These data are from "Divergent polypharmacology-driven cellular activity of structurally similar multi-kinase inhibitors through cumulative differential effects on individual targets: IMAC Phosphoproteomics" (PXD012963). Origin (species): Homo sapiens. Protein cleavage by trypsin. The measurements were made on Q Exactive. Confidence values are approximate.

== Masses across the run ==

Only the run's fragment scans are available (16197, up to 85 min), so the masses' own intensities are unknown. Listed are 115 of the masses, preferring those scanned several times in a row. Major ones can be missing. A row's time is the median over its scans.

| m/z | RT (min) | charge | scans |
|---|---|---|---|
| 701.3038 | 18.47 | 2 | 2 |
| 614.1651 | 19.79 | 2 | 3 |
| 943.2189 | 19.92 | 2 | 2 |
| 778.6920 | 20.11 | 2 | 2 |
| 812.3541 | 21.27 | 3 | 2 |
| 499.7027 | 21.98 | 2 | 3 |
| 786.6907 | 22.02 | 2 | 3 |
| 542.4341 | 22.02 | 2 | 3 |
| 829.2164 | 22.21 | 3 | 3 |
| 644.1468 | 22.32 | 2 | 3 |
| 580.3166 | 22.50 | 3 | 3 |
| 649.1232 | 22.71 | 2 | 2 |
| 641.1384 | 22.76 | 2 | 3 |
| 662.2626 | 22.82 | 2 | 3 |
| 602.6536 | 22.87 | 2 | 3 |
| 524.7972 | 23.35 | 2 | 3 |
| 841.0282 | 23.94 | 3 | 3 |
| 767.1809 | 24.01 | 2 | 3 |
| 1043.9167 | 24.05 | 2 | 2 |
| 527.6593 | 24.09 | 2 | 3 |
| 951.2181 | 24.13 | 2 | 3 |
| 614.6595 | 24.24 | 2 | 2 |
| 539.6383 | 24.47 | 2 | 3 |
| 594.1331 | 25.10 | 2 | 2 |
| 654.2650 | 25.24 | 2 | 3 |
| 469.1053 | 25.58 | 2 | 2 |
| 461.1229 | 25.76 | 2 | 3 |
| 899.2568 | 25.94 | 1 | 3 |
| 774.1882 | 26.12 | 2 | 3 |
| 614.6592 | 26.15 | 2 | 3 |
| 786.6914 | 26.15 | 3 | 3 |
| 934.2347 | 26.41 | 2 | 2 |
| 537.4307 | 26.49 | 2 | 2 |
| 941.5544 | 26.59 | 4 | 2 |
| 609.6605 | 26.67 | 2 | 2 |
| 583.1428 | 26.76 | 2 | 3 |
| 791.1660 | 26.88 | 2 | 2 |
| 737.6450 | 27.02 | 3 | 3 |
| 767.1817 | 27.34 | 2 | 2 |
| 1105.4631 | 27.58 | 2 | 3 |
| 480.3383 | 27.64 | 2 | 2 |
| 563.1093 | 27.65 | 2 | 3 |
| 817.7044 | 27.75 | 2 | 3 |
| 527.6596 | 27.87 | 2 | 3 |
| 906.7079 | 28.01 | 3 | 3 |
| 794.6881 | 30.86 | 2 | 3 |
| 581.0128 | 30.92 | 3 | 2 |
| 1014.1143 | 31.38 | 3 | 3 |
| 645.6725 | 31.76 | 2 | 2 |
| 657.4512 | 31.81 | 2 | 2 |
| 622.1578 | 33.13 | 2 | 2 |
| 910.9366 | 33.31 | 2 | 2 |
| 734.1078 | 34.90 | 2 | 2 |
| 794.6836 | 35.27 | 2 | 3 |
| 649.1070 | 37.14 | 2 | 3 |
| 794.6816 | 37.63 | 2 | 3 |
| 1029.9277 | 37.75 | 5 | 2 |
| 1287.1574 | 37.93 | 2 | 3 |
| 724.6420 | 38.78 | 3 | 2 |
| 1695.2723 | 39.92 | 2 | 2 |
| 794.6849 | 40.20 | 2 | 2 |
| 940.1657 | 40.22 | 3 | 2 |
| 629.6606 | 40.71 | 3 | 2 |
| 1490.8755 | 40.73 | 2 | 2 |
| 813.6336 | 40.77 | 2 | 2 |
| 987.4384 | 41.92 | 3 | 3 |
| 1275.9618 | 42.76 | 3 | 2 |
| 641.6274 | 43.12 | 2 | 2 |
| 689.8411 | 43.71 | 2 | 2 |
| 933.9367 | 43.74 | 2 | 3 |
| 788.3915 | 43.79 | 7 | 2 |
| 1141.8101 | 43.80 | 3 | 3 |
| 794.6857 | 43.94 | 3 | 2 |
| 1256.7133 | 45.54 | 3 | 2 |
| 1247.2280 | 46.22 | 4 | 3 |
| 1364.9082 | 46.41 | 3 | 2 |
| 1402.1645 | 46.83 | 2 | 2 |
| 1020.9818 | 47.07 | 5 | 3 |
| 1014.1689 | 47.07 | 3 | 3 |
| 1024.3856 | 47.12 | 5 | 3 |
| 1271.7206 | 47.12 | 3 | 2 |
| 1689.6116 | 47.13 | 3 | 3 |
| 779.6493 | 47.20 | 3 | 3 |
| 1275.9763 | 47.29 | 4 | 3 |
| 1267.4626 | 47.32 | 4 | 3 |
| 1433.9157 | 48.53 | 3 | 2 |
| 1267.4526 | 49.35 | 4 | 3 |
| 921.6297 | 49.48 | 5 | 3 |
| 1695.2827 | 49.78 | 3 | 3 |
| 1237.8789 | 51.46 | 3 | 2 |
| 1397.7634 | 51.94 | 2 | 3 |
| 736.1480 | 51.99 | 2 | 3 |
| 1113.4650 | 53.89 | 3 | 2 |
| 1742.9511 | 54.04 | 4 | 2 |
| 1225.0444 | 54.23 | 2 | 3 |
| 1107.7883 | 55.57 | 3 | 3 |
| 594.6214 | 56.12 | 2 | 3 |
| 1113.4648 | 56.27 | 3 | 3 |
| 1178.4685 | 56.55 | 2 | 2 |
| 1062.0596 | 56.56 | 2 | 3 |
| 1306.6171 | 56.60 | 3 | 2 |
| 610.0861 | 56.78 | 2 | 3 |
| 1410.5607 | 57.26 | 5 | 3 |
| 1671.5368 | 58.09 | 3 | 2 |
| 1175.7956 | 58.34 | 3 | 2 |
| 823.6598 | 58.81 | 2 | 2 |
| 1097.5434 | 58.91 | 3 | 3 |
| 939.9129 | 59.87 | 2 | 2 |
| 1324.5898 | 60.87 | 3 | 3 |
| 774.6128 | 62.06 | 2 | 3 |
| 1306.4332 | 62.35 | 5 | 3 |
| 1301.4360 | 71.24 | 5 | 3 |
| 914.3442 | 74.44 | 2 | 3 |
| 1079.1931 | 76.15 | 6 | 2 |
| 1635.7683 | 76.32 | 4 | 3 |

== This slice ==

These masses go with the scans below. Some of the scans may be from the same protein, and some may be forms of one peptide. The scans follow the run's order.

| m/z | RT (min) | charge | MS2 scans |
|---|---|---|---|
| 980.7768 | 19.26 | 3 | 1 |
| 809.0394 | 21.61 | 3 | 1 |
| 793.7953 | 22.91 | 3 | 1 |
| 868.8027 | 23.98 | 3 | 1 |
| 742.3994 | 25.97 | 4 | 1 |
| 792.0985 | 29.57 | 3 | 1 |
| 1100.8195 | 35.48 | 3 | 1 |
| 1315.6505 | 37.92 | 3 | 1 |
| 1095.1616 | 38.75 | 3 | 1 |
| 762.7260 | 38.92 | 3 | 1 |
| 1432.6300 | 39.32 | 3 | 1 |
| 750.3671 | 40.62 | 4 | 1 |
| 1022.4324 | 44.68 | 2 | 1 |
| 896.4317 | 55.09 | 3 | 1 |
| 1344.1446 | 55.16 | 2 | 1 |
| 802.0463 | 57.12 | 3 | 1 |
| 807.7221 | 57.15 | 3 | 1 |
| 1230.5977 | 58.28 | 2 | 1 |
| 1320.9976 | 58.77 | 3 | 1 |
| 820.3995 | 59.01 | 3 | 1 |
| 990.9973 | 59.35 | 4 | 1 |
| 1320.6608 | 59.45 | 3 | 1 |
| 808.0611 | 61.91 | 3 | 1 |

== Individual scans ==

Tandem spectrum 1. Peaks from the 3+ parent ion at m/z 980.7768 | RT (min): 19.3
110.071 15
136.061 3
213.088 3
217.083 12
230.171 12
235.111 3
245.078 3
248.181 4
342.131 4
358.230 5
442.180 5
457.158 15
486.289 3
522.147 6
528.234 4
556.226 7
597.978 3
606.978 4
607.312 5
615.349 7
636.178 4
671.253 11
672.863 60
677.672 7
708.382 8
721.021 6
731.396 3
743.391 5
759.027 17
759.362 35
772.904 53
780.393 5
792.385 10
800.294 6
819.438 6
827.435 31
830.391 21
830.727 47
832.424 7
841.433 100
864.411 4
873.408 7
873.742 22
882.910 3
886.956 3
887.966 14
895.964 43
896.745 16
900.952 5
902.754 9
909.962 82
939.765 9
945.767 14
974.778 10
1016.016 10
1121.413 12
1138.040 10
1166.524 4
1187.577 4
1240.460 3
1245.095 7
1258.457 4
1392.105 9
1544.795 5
Peptide call: [TMT6plex]-QQQEK[TMT6plex]EDAEHHPDEDVDESES selected as M+1 [0.99]
From: Crooked neck-like protein 1 (CRNKL1, Q9BZJ0)
Fragment annotation: y10 = 1121.413; b1 = 358.230; b2 = 486.289; b4 = 743.391; b6 2+ = 615.349; b7 2+ = 672.863; b8 2+ = 708.382; b9 = 1544.795; b9 2+ = 772.904; b10 2+ = 841.433; b11 2+ = 909.962; b15 2+ = 1138.040; b16 2+ = 1187.577; b17 2+ = 1245.095; y2-H2O = 217.083; y11-H2O = 1240.460; b10-H2O 2+ = 832.424; b11-H2O 2+ = 900.952; parent-NH3 3+ = 974.778; int PD = 213.088; int ED = 245.078; int PDE = 342.131; int PDED = 457.158; int PDEDV = 556.226; int PDEDVD = 671.253; Imm-H = 110.071; cleaved tag = 230.171

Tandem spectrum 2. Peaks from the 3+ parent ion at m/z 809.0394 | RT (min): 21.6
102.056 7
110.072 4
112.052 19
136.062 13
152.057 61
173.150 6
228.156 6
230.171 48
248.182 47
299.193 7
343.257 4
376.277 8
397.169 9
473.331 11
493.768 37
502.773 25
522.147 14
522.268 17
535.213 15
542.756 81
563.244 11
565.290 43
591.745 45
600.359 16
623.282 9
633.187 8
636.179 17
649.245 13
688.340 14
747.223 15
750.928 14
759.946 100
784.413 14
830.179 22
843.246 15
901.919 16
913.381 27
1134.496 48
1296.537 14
Peptide call: [TMT6plex]-LQEEREDEEASQEEMSTR [0.60]
From: Sestrin-3 (SESN3, P58005), if the peptide is right
Fragment annotation: y5 = 623.282; y11 = 1296.537; y15 2+ = 913.381; b1 = 343.257; b3 = 600.359; b7 2+ = 565.290; b13 2+ = 901.919; Imm-E = 102.056; cleaved tag = 230.171

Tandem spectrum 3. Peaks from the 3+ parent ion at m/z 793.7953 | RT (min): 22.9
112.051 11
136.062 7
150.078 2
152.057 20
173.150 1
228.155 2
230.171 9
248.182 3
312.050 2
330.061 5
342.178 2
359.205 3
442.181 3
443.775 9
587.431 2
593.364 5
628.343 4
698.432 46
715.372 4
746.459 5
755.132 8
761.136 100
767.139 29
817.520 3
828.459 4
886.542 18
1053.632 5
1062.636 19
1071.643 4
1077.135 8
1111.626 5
Peptide call: [TMT6plex]-K[TMT6plex]TES[Phospho]PIK[TMT6plex]LSPATPSR [0.99]
From: ATPase MORC2 (MORC2, Q9Y6X9)
Fragment annotation: y3 = 359.205; y6 = 628.343; y7 = 715.372; y8 = 828.459; y9 2+ = 593.364; y11 2+ = 698.432; b1 = 587.431; b3 = 817.520; y3-NH3 = 342.178; b4-H3PO4 = 886.542; b4-H3PO4 2+ = 443.775; parent-H3PO4 3+ = 761.136; cleaved tag = 230.171

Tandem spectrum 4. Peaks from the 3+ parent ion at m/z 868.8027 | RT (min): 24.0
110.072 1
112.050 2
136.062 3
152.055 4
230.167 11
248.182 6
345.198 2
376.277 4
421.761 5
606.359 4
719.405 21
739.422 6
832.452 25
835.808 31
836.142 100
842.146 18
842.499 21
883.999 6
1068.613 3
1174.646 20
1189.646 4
Peptide call: [TMT6plex]-DK[TMT6plex]AS[Phospho]PEPEK[TMT6plex]DFSEK[TMT6plex] selected as M+1 [0.90]
From: MYND-type zinc finger-containing chromatin reader ZMYND8 (ZMYND8, Q9ULU4)
Fragment annotation: y1 = 376.277; y4 = 739.422; y6 2+ = 606.359; y8 2+ = 719.405; y10 2+ = 832.452; b1 = 345.198; b4-H3PO4 2+ = 421.761; b6-H3PO4 = 1068.613; b10-H3PO4 2+ = 883.999; parent-H3PO4 3+ = 835.808; parent-H3PO4 3+ isotope = 836.142

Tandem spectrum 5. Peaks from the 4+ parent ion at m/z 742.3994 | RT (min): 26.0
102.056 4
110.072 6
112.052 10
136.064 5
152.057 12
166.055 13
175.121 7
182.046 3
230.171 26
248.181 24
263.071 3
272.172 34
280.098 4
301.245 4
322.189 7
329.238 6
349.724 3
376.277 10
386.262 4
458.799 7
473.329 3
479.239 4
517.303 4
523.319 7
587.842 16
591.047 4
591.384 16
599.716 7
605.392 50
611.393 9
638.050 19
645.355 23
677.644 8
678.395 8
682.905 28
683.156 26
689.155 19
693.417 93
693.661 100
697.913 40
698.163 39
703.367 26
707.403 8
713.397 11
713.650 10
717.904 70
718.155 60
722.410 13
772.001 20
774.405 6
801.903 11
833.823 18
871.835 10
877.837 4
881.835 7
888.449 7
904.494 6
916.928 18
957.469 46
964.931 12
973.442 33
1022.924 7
Peptide call: [TMT6plex]-VGMADANS[Phospho]PPK[TMT6plex]PLSK[TMT6plex]PRT[Phospho]PR [0.60] or [TMT6plex]-VGMADANS[Phospho]PPK[TMT6plex]PLS[Phospho]K[TMT6plex]PRTPR [0.20] or [TMT6plex]-VGMADANSPPK[TMT6plex]PLS[Phospho]K[TMT6plex]PRT[Phospho]PR [0.05]
From: DNA (cytosine-5)-methyltransferase 1 (DNMT1, P26358)
Fragment annotation for the first candidate: y1 = 175.121; y2 = 272.172; y12 3+ = 638.050; b1 = 329.238; b2 = 386.262; b3 = 517.303; b5 = 703.367; b6 = 774.405; b7 = 888.449; b8-H3PO4 = 957.469; a1 = 301.245; parent-H3PO4 4+ = 717.904; cleaved tag = 230.171; parent-H3PO4 4+ isotope = 718.155

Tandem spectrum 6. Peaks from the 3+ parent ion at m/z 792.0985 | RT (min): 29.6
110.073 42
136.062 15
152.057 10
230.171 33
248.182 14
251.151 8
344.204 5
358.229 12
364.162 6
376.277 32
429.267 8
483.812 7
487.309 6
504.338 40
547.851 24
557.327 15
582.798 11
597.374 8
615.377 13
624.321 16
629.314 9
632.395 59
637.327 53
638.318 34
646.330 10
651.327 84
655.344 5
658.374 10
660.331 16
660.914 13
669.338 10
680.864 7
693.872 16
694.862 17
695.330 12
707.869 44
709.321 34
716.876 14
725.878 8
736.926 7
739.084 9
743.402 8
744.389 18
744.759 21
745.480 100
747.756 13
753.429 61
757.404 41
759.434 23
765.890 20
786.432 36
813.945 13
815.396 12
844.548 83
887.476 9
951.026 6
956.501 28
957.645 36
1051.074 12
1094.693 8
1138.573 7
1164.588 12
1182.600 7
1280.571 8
Peptide call: [TMT6plex]-QAQTQTS[Phospho]PEHLVLQQK[TMT6plex] [0.98]
From: Cip1-interacting zinc finger protein (CIZ1, Q9ULV3)
Fragment annotation: y1 = 376.277; y2 = 504.338; y3 = 632.395; y4 = 745.480; y5 = 844.548; y7 = 1094.693; y7 2+ = 547.851; y10 2+ = 744.389; b1 = 358.229; b2 = 429.267; b3 = 557.327; b4 = 658.374; b5 = 786.432; b6 = 887.476; b9 = 1280.571; b10 2+ = 709.321; b12 2+ = 815.396; y2-NH3 = 487.309; b7-H3PO4 = 956.501; b9-H3PO4 = 1182.600; b10-H3PO4 2+ = 660.331; b11-H3PO4 2+ = 716.876; parent-H3PO4 3+ = 759.434; int HL = 251.151; int PEH = 364.162; Imm-H = 110.073; cleaved tag = 230.171

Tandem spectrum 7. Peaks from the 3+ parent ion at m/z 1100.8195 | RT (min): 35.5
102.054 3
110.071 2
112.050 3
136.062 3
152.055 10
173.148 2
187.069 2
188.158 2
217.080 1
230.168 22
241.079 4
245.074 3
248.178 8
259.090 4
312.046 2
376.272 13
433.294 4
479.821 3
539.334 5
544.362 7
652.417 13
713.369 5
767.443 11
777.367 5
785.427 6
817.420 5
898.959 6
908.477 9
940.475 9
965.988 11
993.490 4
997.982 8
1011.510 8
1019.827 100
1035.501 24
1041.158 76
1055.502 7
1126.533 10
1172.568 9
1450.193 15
Peptide call: [TMT6plex]-ERM[Oxidation]DEEQK[TMT6plex]LY[Phospho]T[Phospho]DDEDDIYK[TMT6plex] selected as M+2 [0.85] or [TMT6plex]-ERM[Oxidation]DEEQ[Deamidated]K[TMT6plex]LY[Phospho]T[Phospho]DDEDDIYK[TMT6plex] selected as M+1 [0.05]
From: Secretogranin-2 (SCG2, P13521)
Fragment annotation for the first candidate: y1 = 376.272; y2 = 539.334; y3 = 652.417; y4 = 767.443; y6 = 1011.510; y7 = 1126.533; b4 = 777.367; b9 2+ = 817.420; b4-CH4SO = 713.369; Imm-E = 102.054; cleaved tag = 230.168

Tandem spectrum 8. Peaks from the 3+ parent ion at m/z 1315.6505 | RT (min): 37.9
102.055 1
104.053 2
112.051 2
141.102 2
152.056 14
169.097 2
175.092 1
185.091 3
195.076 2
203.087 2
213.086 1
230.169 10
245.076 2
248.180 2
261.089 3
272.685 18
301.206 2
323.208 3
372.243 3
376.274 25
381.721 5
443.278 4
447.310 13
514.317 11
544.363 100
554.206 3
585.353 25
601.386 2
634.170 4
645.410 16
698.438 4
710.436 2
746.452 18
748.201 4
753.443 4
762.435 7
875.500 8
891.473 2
Peptide call: [TMT6plex]-EDEENQEDFDELPLLTFTDGEDMK[TMT6plex]TPAK[TMT6plex] selected as M+1 [0.55]
From: Transport and Golgi organization protein 1 homolog (MIA3, Q5JRA6), if the peptide is right
Fragment annotation: y1 = 376.274; y2 = 447.310; y3 = 544.363; y3 2+ = 272.685; y4 = 645.410; y4 2+ = 323.208; int PA-CO = 141.102; int PA = 169.097; int DE = 245.076; Imm-E = 102.055; Imm-M = 104.053; cleaved tag = 230.169

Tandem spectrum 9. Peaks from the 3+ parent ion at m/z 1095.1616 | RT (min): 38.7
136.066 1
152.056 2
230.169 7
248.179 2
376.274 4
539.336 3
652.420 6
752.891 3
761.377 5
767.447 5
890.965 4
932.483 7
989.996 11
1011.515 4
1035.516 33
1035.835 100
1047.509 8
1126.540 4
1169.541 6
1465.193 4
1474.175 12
Peptide call: [TMT6plex]-ERMDEEQK[TMT6plex]LY[Phospho]T[Phospho]DDEDDIYK[TMT6plex] selected as M+1 [0.90]
From: Secretogranin-2 (SCG2, P13521)
Fragment annotation: y1 = 376.274; y2 = 539.336; y3 = 652.420; y4 = 767.447; y6 = 1011.515; y7 = 1126.540; b4 = 761.377; b8 2+ = 752.891; cleaved tag = 230.169

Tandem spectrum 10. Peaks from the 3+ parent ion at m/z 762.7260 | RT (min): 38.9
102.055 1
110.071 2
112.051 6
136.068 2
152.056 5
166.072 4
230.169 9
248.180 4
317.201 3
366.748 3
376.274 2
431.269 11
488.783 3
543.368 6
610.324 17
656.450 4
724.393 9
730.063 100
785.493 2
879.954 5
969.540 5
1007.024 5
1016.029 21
Peptide call: [TMT6plex]-SILLES[Phospho]DNEDEK[TMT6plex]LSR [0.99]
From: Tau-tubulin kinase 2 (TTBK2, Q6IQ55)
Fragment annotation: y4 2+ = 366.748; y5 2+ = 431.269; y6 2+ = 488.783; y8 2+ = 610.324; b1 = 317.201; b3 = 543.368; b4 = 656.450; b5 = 785.493; y13-H3PO4 2+ = 879.954; b7-H3PO4 = 969.540; parent-H3PO4 3+ = 730.063; Imm-E = 102.055; cleaved tag = 230.169

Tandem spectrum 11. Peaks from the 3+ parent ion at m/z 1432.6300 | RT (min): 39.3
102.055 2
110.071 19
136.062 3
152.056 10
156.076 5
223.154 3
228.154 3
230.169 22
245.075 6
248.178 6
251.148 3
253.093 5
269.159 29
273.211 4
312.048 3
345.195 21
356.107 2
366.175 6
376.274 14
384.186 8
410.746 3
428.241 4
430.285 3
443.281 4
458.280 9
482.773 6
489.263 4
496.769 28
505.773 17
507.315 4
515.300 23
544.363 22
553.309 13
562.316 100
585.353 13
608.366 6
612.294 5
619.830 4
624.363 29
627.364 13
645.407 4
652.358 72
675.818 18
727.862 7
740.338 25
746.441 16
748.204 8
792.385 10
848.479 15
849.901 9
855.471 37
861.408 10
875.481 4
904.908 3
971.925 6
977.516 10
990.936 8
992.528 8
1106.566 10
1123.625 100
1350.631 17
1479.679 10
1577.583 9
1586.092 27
Peptide call: [TMT6plex]-DLGHPVEEEDELESGDQEDEDDESEDPGK[TMT6plex]DLDHI selected as M+1 [0.90] or [TMT6plex]-DLGHPVEEEDELESGDQ[Deamidated]EDEDDESEDPGK[TMT6plex]DLDHI [0.05]
From: General vesicular transport factor p115 (USO1, O60763)
Fragment annotation for the first candidate: y2 = 269.159; y3 = 384.186; y5 = 612.294; y8 = 1123.625; y8 2+ = 562.316; y9 2+ = 619.830; y11 2+ = 727.862; y12 2+ = 792.385; y13 2+ = 849.901; y15 2+ = 971.925; b1 = 345.195; b2 = 458.280; b3 = 515.300; b4 = 652.358; b6 = 848.479; b7 = 977.516; b7 2+ = 489.263; b8 = 1106.566; b10 = 1350.631; b10 2+ = 675.818; b11 = 1479.679; b11 2+ = 740.338; b13 2+ = 861.408; b14 2+ = 904.908; b16 2+ = 990.936; y2-H2O = 251.148; y3-H2O = 366.175; y8-H2O 2+ = 553.309; a2 = 430.285; a4 = 624.363; int ED = 245.075; int DH = 253.093; int DPGK[TMT6plex] = 627.364; int PGK[TMT6plex]DLD = 855.471; Imm-E = 102.055; Imm-H = 110.071; cleaved tag = 230.169

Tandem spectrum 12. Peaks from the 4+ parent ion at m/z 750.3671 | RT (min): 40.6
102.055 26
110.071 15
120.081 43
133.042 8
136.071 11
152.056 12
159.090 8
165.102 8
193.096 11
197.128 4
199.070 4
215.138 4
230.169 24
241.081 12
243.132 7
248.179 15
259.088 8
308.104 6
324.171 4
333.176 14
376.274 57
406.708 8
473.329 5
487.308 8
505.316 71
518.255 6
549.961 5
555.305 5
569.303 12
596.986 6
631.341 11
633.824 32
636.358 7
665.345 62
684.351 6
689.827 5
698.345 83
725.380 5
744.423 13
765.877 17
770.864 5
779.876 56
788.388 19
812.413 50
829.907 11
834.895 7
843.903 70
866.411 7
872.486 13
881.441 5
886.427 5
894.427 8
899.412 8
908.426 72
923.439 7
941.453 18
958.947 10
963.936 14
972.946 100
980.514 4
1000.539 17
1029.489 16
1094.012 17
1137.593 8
Peptide call: [TMT6plex]-C[Carbamidomethyl]QLLQQHEEYQEELEFC[Carbamidomethyl]EK[TMT6plex] [0.99]
From: Hsp70-binding protein 1 (HSPBP1, Q9NZL4)
Fragment annotation: y1 = 376.274; y2 = 505.316; y3 = 665.345; y3 2+ = 333.176; y4 = 812.413; y4 2+ = 406.708; y5 = 941.453; b2 = 518.255; b3 = 631.341; b4 = 744.423; b5 = 872.486; b6 = 1000.539; b7 = 1137.593; b7 2+ = 569.303; b8 2+ = 633.824; b9 2+ = 698.345; b10 2+ = 779.876; b11 2+ = 843.903; b12 2+ = 908.426; b13 2+ = 972.946; b14 2+ = 1029.489; b15 2+ = 1094.012; y2-H2O = 487.308; y3-H2O 2+ = 324.171; y5-H2O = 923.439; b9-NH3 2+ = 689.827; b10-H2O 2+ = 770.864; b11-H2O 2+ = 834.895; b12-H2O 2+ = 899.412; b13-H2O 2+ = 963.936; int EL-CO = 215.138; int EL = 243.132; int FC[Carbamidomethyl] = 308.104; Imm-E = 102.055; Imm-H = 110.071; Imm-F = 120.081; Imm-C(cam) = 133.042; cleaved tag = 230.169

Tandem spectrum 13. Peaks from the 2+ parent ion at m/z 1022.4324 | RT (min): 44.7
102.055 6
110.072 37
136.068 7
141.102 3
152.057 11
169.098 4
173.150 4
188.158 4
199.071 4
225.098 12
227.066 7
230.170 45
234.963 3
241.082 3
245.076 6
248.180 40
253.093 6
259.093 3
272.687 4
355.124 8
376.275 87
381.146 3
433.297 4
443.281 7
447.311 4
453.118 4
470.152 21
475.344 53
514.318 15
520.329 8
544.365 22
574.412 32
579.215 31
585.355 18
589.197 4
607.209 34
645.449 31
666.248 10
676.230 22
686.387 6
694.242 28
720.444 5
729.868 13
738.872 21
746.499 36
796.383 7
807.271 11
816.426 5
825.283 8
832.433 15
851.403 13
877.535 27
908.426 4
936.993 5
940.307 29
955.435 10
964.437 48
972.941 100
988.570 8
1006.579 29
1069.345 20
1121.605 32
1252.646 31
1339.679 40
Peptide call: [Acetyl]-S[Phospho]DQDHSMDEMTAVVK[TMT6plex] [0.99]
From: Transcription factor Sp1 (SP1, P08047)
Fragment annotation: y1 = 376.275; y2 = 475.344; y3 = 574.412; y4 = 645.449; y5 = 746.499; y6 = 877.535; y7 = 1006.579; y8 = 1121.605; y9 = 1252.646; y10 = 1339.679; y11 2+ = 738.872; y12 2+ = 796.383; y7-H2O = 988.570; y11-H2O 2+ = 729.868; y13-H2O 2+ = 851.403; b2-H3PO4 = 227.066; b3-H3PO4 = 355.124; b4-H3PO4 = 470.152; b5-H3PO4 = 607.209; b6-H3PO4 = 694.242; b7-H3PO4 = 825.283; b8-H3PO4 = 940.307; b9-H3PO4 = 1069.345; int HS = 225.098; int DE = 245.076; int DH = 253.093; Imm-E = 102.055; Imm-H = 110.072; cleaved tag = 230.170

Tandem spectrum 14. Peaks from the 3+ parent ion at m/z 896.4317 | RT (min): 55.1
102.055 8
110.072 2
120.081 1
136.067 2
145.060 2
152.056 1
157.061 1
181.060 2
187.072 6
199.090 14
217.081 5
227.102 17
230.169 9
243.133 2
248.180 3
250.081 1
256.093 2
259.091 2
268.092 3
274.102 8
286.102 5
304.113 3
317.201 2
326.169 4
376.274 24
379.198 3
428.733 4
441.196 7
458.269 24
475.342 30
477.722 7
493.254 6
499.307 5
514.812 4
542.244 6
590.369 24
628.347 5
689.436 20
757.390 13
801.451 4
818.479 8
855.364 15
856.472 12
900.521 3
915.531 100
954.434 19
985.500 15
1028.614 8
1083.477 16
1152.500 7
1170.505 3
Peptide call: [TMT6plex]-SLS[Phospho]EEVESSESGELPEVDVK[TMT6plex] [0.95]
From: A-kinase anchor protein 11 (AKAP11, Q9UKA4)
Fragment annotation: y1 = 376.274; y2 = 475.342; y3 = 590.369; y4 = 689.436; y5 = 818.479; y6 = 915.531; y6 2+ = 458.269; y7 = 1028.614; y7 2+ = 514.812; b1 = 317.201; b5 = 855.364; b6 = 954.434; b7 = 1083.477; b8 = 1170.505; y5-NH3 = 801.451; b3-H3PO4 = 499.307; b4-H3PO4 = 628.347; b5-H3PO4 = 757.390; b7-H3PO4 = 985.500; b8-H2O = 1152.500; int SG = 145.060; int GE = 187.072; int ES = 217.081; int PE = 227.102; int EL = 243.133; int ESG-H2O = 256.093; int EE = 259.091; int ESG = 274.102; int ESS-H2O = 286.102; int ESS = 304.113; int PEV = 326.169; int PEVD = 441.196; Imm-E = 102.055; cleaved tag = 230.169

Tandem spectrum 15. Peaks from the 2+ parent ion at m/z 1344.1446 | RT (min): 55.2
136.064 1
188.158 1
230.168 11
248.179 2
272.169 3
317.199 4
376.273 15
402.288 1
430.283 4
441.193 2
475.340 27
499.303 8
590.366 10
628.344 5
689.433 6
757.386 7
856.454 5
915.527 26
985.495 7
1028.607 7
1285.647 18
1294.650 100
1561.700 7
The same neutral mass as scan 14, at another charge and at about the same time. The peaks in common include that scan's b1, y1, y2, y3, y4, y6 and y7.
Peptide call: [TMT6plex]-SLS[Phospho]EEVESSESGELPEVDVK[TMT6plex] [0.99]
From: A-kinase anchor protein 11 (AKAP11, Q9UKA4)
Fragment annotation: y1 = 376.273; y2 = 475.340; y3 = 590.366; y4 = 689.433; y6 = 915.527; y7 = 1028.607; b1 = 317.199; b2 = 430.283; b3-H3PO4 = 499.303; b4-H3PO4 = 628.344; b5-H3PO4 = 757.386; b6-H3PO4 = 856.454; b7-H3PO4 = 985.495; b13-H3PO4 = 1561.700; a2 = 402.288; int PEVD = 441.193; cleaved tag = 230.168

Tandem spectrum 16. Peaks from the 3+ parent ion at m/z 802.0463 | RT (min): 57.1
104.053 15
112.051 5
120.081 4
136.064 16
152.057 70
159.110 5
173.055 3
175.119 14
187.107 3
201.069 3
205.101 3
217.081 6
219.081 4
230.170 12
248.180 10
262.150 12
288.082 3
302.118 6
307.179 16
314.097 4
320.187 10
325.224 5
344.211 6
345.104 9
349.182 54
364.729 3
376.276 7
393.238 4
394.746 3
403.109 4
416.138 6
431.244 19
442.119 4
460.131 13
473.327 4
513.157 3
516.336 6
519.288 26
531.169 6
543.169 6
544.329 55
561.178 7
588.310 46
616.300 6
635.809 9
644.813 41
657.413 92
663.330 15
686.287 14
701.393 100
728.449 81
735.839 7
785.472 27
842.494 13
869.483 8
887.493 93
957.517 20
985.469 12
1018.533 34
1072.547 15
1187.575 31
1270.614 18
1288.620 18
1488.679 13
Peptide call: [TMT6plex]-NSLLAGGDDDTMSVIS[Phospho]GISSR [0.99]
From: Cohesin subunit SA-2 (STAG2, Q8N3U4)
Fragment annotation: y1 = 175.119; y2 = 262.150; y3 = 349.182; y5 = 519.288; y6 = 686.287; y9 = 985.469; b1 = 344.211; b2 = 431.244; b3 = 544.329; b4 = 657.413; b5 = 728.449; b6 = 785.472; b7 = 842.494; b8 = 957.517; b9 = 1072.547; b10 = 1187.575; b11 = 1288.620; y6-H3PO4 = 588.310; y7-H3PO4 = 701.393; y9-H3PO4 = 887.493; y10-H3PO4 = 1018.533; b11-H2O = 1270.614; b13-H2O = 1488.679; a3 = 516.336; int GD = 173.055; int SV = 187.107; int MS-H2O = 201.069; int DT = 217.081; int MS = 219.081; int GDD = 288.082; int GGDD = 345.104; int GDDD = 403.109; Imm-M = 104.053; cleaved tag = 230.170

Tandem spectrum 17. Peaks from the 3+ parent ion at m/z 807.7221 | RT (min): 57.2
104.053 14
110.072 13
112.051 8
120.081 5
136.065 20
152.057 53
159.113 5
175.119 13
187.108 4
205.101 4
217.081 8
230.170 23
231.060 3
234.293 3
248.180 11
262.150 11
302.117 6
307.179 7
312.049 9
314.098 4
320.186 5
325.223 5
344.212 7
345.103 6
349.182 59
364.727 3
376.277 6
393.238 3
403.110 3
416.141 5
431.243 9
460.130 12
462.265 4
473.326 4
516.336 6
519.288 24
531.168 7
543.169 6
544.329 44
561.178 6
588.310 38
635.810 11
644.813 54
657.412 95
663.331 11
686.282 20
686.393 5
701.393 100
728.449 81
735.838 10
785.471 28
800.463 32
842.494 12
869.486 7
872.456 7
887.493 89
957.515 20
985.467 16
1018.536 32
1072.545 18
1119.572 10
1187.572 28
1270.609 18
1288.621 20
Peptide call: [TMT6plex]-NSLLAGGDDDTM[Oxidation]SVIS[Phospho]GISSR selected as M+1 [0.99]
From: Cohesin subunit SA-2 (STAG2, Q8N3U4)
Fragment annotation: y1 = 175.119; y2 = 262.150; y3 = 349.182; y4 = 462.265; y5 = 519.288; y6 = 686.282; y9 = 985.467; b1 = 344.212; b2 = 431.243; b3 = 544.329; b4 = 657.412; b5 = 728.449; b6 = 785.471; b7 = 842.494; b8 = 957.515; b9 = 1072.545; b10 = 1187.572; b11 = 1288.621; y6-H3PO4 = 588.310; y7-H3PO4 = 701.393; y8-H3PO4 = 800.463; y9-H3PO4 = 887.493; b11-H2O = 1270.609; a3 = 516.336; int SV-CO = 159.113; int SV = 187.108; int DT = 217.081; int DD = 231.060; int GGDD = 345.103; int GDDD = 403.110; Imm-M = 104.053; cleaved tag = 230.170

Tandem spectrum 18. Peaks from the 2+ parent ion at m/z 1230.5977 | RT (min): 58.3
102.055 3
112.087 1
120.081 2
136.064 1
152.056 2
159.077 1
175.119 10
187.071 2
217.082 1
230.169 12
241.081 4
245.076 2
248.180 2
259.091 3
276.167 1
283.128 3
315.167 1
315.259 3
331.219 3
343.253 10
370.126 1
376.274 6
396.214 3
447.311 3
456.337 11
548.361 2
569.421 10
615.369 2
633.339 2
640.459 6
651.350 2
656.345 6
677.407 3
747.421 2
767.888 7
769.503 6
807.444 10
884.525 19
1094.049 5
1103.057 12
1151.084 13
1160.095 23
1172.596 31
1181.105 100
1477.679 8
Peptide call: [TMT6plex]-LLLAEDS[Phospho]EEEVDFLSERR selected as M+1 [0.90]
From: Mediator of DNA damage checkpoint protein 1 (MDC1, Q14676)
Fragment annotation: y1 = 175.119; y2 = 331.219; y6 = 807.444; b1 = 343.253; b2 = 456.337; b3 = 569.421; b4 = 640.459; b5 = 769.503; b6 = 884.525; y12-H3PO4 = 1477.679; b17-H3PO4 2+ = 1094.049; a1 = 315.259; parent-H3PO4 2+ = 1181.105; int SE = 217.082; int EE-H2O = 241.081; int ED = 245.076; int EE = 259.091; Imm-E = 102.055; Imm-R-NH3 = 112.087; Imm-F = 120.081; cleaved tag = 230.169

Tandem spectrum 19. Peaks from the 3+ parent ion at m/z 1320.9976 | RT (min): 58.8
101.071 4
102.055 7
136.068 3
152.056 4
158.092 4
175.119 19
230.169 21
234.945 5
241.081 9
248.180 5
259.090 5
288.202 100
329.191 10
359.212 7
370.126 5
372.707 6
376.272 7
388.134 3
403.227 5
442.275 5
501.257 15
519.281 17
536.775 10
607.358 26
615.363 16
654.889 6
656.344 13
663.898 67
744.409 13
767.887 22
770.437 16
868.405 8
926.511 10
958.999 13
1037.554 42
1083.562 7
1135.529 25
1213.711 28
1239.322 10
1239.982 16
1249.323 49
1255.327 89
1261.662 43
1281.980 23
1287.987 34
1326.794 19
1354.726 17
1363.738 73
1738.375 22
Peptide call: [TMT6plex]-EVS[Phospho]SRPST[Phospho]PGLSVVSGISATSEDIPNK[TMT6plex]IEDLR selected as M+2 [0.45] or [TMT6plex]-EVSS[Phospho]RPST[Phospho]PGLSVVSGISATSEDIPNK[TMT6plex]IEDLR selected as M+2 [0.20]
From: GTPase-activating protein and VPS9 domain-containing protein 1 (GAPVD1, Q14C86), if the peptide is right
Fragment annotation for the first candidate: y1 = 175.119; y2 = 288.202; y3 = 403.227; y8 = 1213.711; y8 2+ = 607.358; y9 = 1326.794; y9 2+ = 663.898; y15 2+ = 958.999; y24 2+ = 1363.738; b1 = 359.212; b5 = 868.405; y1-NH3 = 158.092; y9-H2O 2+ = 654.889; y24-H2O 2+ = 1354.726; b5-H3PO4 = 770.437; b8-H3PO4 = 1135.529; int PNK[TMT6plex]IED = 926.511; Imm-E = 102.055; cleaved tag = 230.169

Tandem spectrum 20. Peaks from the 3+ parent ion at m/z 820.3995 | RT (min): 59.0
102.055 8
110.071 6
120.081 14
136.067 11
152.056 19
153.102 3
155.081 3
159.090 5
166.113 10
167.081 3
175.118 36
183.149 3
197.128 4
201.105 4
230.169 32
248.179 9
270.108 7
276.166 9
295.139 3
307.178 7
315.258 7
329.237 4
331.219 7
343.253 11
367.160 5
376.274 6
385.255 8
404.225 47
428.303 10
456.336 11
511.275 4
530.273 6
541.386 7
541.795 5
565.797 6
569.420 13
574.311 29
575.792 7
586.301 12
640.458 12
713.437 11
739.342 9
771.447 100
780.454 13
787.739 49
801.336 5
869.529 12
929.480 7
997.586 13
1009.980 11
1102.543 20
Peptide call: [TMT6plex]-LLLAEDS[Phospho]EEEVDFLSERR [0.99]
From: Mediator of DNA damage checkpoint protein 1 (MDC1, Q14676)
Fragment annotation: y1 = 175.118; y2 = 331.219; y2 2+ = 166.113; y6 2+ = 404.225; y8 2+ = 511.275; y9 2+ = 575.792; b1 = 343.253; b2 = 456.336; b3 = 569.420; b4 = 640.458; y12-H3PO4 2+ = 739.342; y17-H3PO4 2+ = 1009.980; a1 = 315.258; parent-H3PO4 3+ = 787.739; Imm-E = 102.055; Imm-F = 120.081; cleaved tag = 230.169

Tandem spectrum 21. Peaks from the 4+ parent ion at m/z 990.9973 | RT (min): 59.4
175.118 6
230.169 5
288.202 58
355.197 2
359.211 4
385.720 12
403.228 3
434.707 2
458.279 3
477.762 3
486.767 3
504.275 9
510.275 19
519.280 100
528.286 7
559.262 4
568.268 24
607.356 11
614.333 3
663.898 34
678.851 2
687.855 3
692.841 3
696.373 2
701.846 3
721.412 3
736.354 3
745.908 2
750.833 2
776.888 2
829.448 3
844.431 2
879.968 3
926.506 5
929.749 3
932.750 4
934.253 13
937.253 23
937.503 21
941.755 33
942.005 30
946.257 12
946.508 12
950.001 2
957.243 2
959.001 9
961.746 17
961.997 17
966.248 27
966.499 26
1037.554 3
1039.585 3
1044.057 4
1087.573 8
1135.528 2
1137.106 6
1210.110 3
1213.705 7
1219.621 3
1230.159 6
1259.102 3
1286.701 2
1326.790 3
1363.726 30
Peptide call: [TMT6plex]-EVS[Phospho]SRPST[Phospho]PGLSVVSGISATSEDIPNK[TMT6plex]IEDLR selected as M+2 [0.55] or [TMT6plex]-EVSS[Phospho]RPST[Phospho]PGLSVVSGISATSEDIPNK[TMT6plex]IEDLR selected as M+2 [0.35]
From: GTPase-activating protein and VPS9 domain-containing protein 1 (GAPVD1, Q14C86)
Fragment annotation for the first candidate: y1 = 175.118; y2 = 288.202; y3 = 403.228; y8 = 1213.705; y8 2+ = 607.356; y9 = 1326.790; y9 2+ = 663.898; y10 2+ = 721.412; y12 2+ = 829.448; y13 2+ = 879.968; y15 2+ = 959.001; y17 2+ = 1044.057; y17 3+ = 696.373; y18 2+ = 1087.573; y19 2+ = 1137.106; y21 2+ = 1230.159; y22 2+ = 1286.701; y24 2+ = 1363.726; b1 = 359.211; b2 = 458.279; b5 2+ = 434.707; b11 2+ = 750.833; y15-H2O 2+ = 950.001; b4-H3PO4 = 614.333; b5-H3PO4 2+ = 385.720; b7-H3PO4 2+ = 477.762; b8-H3PO4 = 1135.528; b8-H3PO4 2+ = 568.268; b11-H3PO4 2+ = 701.846; b14-H3PO4 2+ = 844.431; int PGLS = 355.197; int PNK[TMT6plex]IED = 926.506; cleaved tag = 230.169

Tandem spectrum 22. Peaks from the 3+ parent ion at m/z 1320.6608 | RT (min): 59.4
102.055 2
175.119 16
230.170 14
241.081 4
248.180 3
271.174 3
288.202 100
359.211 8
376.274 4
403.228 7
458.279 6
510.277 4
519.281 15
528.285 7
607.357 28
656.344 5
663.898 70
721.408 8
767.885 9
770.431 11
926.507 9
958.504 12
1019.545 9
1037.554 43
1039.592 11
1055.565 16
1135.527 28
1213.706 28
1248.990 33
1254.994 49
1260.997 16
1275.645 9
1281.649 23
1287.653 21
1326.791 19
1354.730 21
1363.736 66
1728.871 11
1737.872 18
Peptide call: [TMT6plex]-EVSSRPST[Phospho]PGLSVVSGIS[Phospho]ATSEDIPNK[TMT6plex]IEDLR selected as M+1 [0.05] or [TMT6plex]-EVSSRPST[Phospho]PGLSVVSGISATS[Phospho]EDIPNK[TMT6plex]IEDLR selected as M+1 [0.05] or [TMT6plex]-EVSSRPST[Phospho]PGLSVVS[Phospho]GISATSEDIPNK[TMT6plex]IEDLR selected as M+1 [0.05] or [TMT6plex]-EVSSRPST[Phospho]PGLS[Phospho]VVSGISATSEDIPNK[TMT6plex]IEDLR selected as M+1 [0.05]
From: GTPase-activating protein and VPS9 domain-containing protein 1 (GAPVD1, Q14C86), if the peptide is right
Fragment annotation for the first candidate: y1 = 175.119; y2 = 288.202; y3 = 403.228; y8 = 1213.706; y8 2+ = 607.357; y9 = 1326.791; y9 2+ = 663.898; y10 2+ = 721.408; b1 = 359.211; b2 = 458.279; y2-NH3 = 271.174; y24-H3PO4 2+ = 1354.730; b5-H2O = 770.431; b8-H3PO4 = 1055.565; b8-H2O = 1135.527; b8-H3PO4 2+ = 528.285; int PNK[TMT6plex]IED = 926.507; Imm-E = 102.055; cleaved tag = 230.170

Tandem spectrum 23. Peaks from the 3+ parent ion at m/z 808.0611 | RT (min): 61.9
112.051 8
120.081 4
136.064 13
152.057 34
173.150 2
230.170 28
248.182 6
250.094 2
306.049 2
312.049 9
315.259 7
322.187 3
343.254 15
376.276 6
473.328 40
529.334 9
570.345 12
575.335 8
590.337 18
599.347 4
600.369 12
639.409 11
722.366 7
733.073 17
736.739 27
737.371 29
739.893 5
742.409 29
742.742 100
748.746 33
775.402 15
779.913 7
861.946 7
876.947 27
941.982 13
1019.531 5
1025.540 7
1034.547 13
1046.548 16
Peptide call: [TMT6plex]-LWAFPS[Phospho]DSSRDLPS[Phospho]PK[TMT6plex] selected as M+1 [0.35] or [TMT6plex]-LWAFPSDSS[Phospho]RDLPS[Phospho]PK[TMT6plex] selected as M+1 [0.30] or [TMT6plex]-LWAFPSDS[Phospho]SRDLPS[Phospho]PK[TMT6plex] selected as M+1 [0.25]
From: HMG box transcription factor BBX (BBX, Q8WY36)
Fragment annotation for the first candidate: y1 = 376.276; y2 = 473.328; b1 = 343.254; b2 = 529.334; b3 = 600.369; y4-H3PO4 = 639.409; y9-H3PO4 2+ = 599.347; a1 = 315.259; Imm-F = 120.081; cleaved tag = 230.170

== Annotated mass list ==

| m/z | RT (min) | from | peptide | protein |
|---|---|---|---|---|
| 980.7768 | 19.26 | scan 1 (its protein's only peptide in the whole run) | [TMT6plex]-QQQEK[TMT6plex]EDAEHHPDEDVDESES selected as M+1 | CRNKL1 (rests on one peptide) |
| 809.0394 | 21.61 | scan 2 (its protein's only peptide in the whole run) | [TMT6plex]-LQEEREDEEASQEEMSTR (uncertain) | SESN3, if the peptide is right (rests on one peptide) |
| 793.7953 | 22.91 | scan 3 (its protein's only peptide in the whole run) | [TMT6plex]-K[TMT6plex]TES[Phospho]PIK[TMT6plex]LSPATPSR | MORC2 (rests on one peptide) |
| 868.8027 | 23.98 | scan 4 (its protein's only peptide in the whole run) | [TMT6plex]-DK[TMT6plex]AS[Phospho]PEPEK[TMT6plex]DFSEK[TMT6plex] selected as M+1 | ZMYND8 (rests on one peptide) |
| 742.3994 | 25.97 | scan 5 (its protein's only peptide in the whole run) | [TMT6plex]-VGMADANS[Phospho]PPK[TMT6plex]PLSK[TMT6plex]PRT[Phospho]PR (site uncertain) | DNMT1 (rests on one peptide) |
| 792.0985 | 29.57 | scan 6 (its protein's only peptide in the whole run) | [TMT6plex]-QAQTQTS[Phospho]PEHLVLQQK[TMT6plex] | CIZ1 (rests on one peptide) |
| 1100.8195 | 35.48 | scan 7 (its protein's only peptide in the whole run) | [TMT6plex]-ERM[Oxidation]DEEQK[TMT6plex]LY[Phospho]T[Phospho]DDEDDIYK[TMT6plex] selected as M+2 | SCG2 (rests on one peptide) |
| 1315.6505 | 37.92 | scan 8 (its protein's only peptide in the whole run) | [TMT6plex]-EDEENQEDFDELPLLTFTDGEDMK[TMT6plex]TPAK[TMT6plex] selected as M+1 (uncertain) | MIA3, if the peptide is right (rests on one peptide) |
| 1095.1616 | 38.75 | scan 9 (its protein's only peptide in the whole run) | [TMT6plex]-ERMDEEQK[TMT6plex]LY[Phospho]T[Phospho]DDEDDIYK[TMT6plex] selected as M+1 | SCG2 (rests on one peptide) |
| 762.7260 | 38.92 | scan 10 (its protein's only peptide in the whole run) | [TMT6plex]-SILLES[Phospho]DNEDEK[TMT6plex]LSR | TTBK2 (rests on one peptide) |
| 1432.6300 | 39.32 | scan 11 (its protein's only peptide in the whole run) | [TMT6plex]-DLGHPVEEEDELESGDQEDEDDESEDPGK[TMT6plex]DLDHI selected as M+1 | USO1 (rests on one peptide) |
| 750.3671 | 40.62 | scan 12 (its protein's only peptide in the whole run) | [TMT6plex]-C[Carbamidomethyl]QLLQQHEEYQEELEFC[Carbamidomethyl]EK[TMT6plex] | HSPBP1 (rests on one peptide) |
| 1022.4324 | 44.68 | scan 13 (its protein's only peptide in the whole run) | [Acetyl]-S[Phospho]DQDHSMDEMTAVVK[TMT6plex] | SP1 (rests on one peptide) |
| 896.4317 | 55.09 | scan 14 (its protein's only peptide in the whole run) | [TMT6plex]-SLS[Phospho]EEVESSESGELPEVDVK[TMT6plex] | AKAP11 (rests on one peptide) |
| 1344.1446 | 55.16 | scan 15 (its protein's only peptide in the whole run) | [TMT6plex]-SLS[Phospho]EEVESSESGELPEVDVK[TMT6plex] | AKAP11 (rests on one peptide) |
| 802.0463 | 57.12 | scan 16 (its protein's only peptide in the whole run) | [TMT6plex]-NSLLAGGDDDTMSVIS[Phospho]GISSR | STAG2 (rests on one peptide) |
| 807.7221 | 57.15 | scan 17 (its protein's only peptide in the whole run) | [TMT6plex]-NSLLAGGDDDTM[Oxidation]SVIS[Phospho]GISSR selected as M+1 | STAG2 (rests on one peptide) |
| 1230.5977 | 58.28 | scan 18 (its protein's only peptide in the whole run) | [TMT6plex]-LLLAEDS[Phospho]EEEVDFLSERR selected as M+1 | MDC1 (rests on one peptide) |
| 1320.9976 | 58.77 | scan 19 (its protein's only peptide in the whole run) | [TMT6plex]-EVS[Phospho]SRPST[Phospho]PGLSVVSGISATSEDIPNK[TMT6plex]IEDLR selected as M+2 (only a guess) | GAPVD1, if the peptide is right (rests on one peptide) |
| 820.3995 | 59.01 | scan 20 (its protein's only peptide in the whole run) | [TMT6plex]-LLLAEDS[Phospho]EEEVDFLSERR | MDC1 (rests on one peptide) |
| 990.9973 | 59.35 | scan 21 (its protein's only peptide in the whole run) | [TMT6plex]-EVS[Phospho]SRPST[Phospho]PGLSVVSGISATSEDIPNK[TMT6plex]IEDLR selected as M+2 (site uncertain) | GAPVD1 (rests on one peptide) |
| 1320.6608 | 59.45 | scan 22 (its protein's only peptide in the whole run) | [TMT6plex]-EVSSRPST[Phospho]PGLSVVSGIS[Phospho]ATSEDIPNK[TMT6plex]IEDLR selected as M+1 (only a guess) | GAPVD1, if the peptide is right (rests on one peptide) |
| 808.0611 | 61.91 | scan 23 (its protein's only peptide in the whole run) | [TMT6plex]-LWAFPS[Phospho]DSSRDLPS[Phospho]PK[TMT6plex] selected as M+1 (site uncertain) | BBX (rests on one peptide) |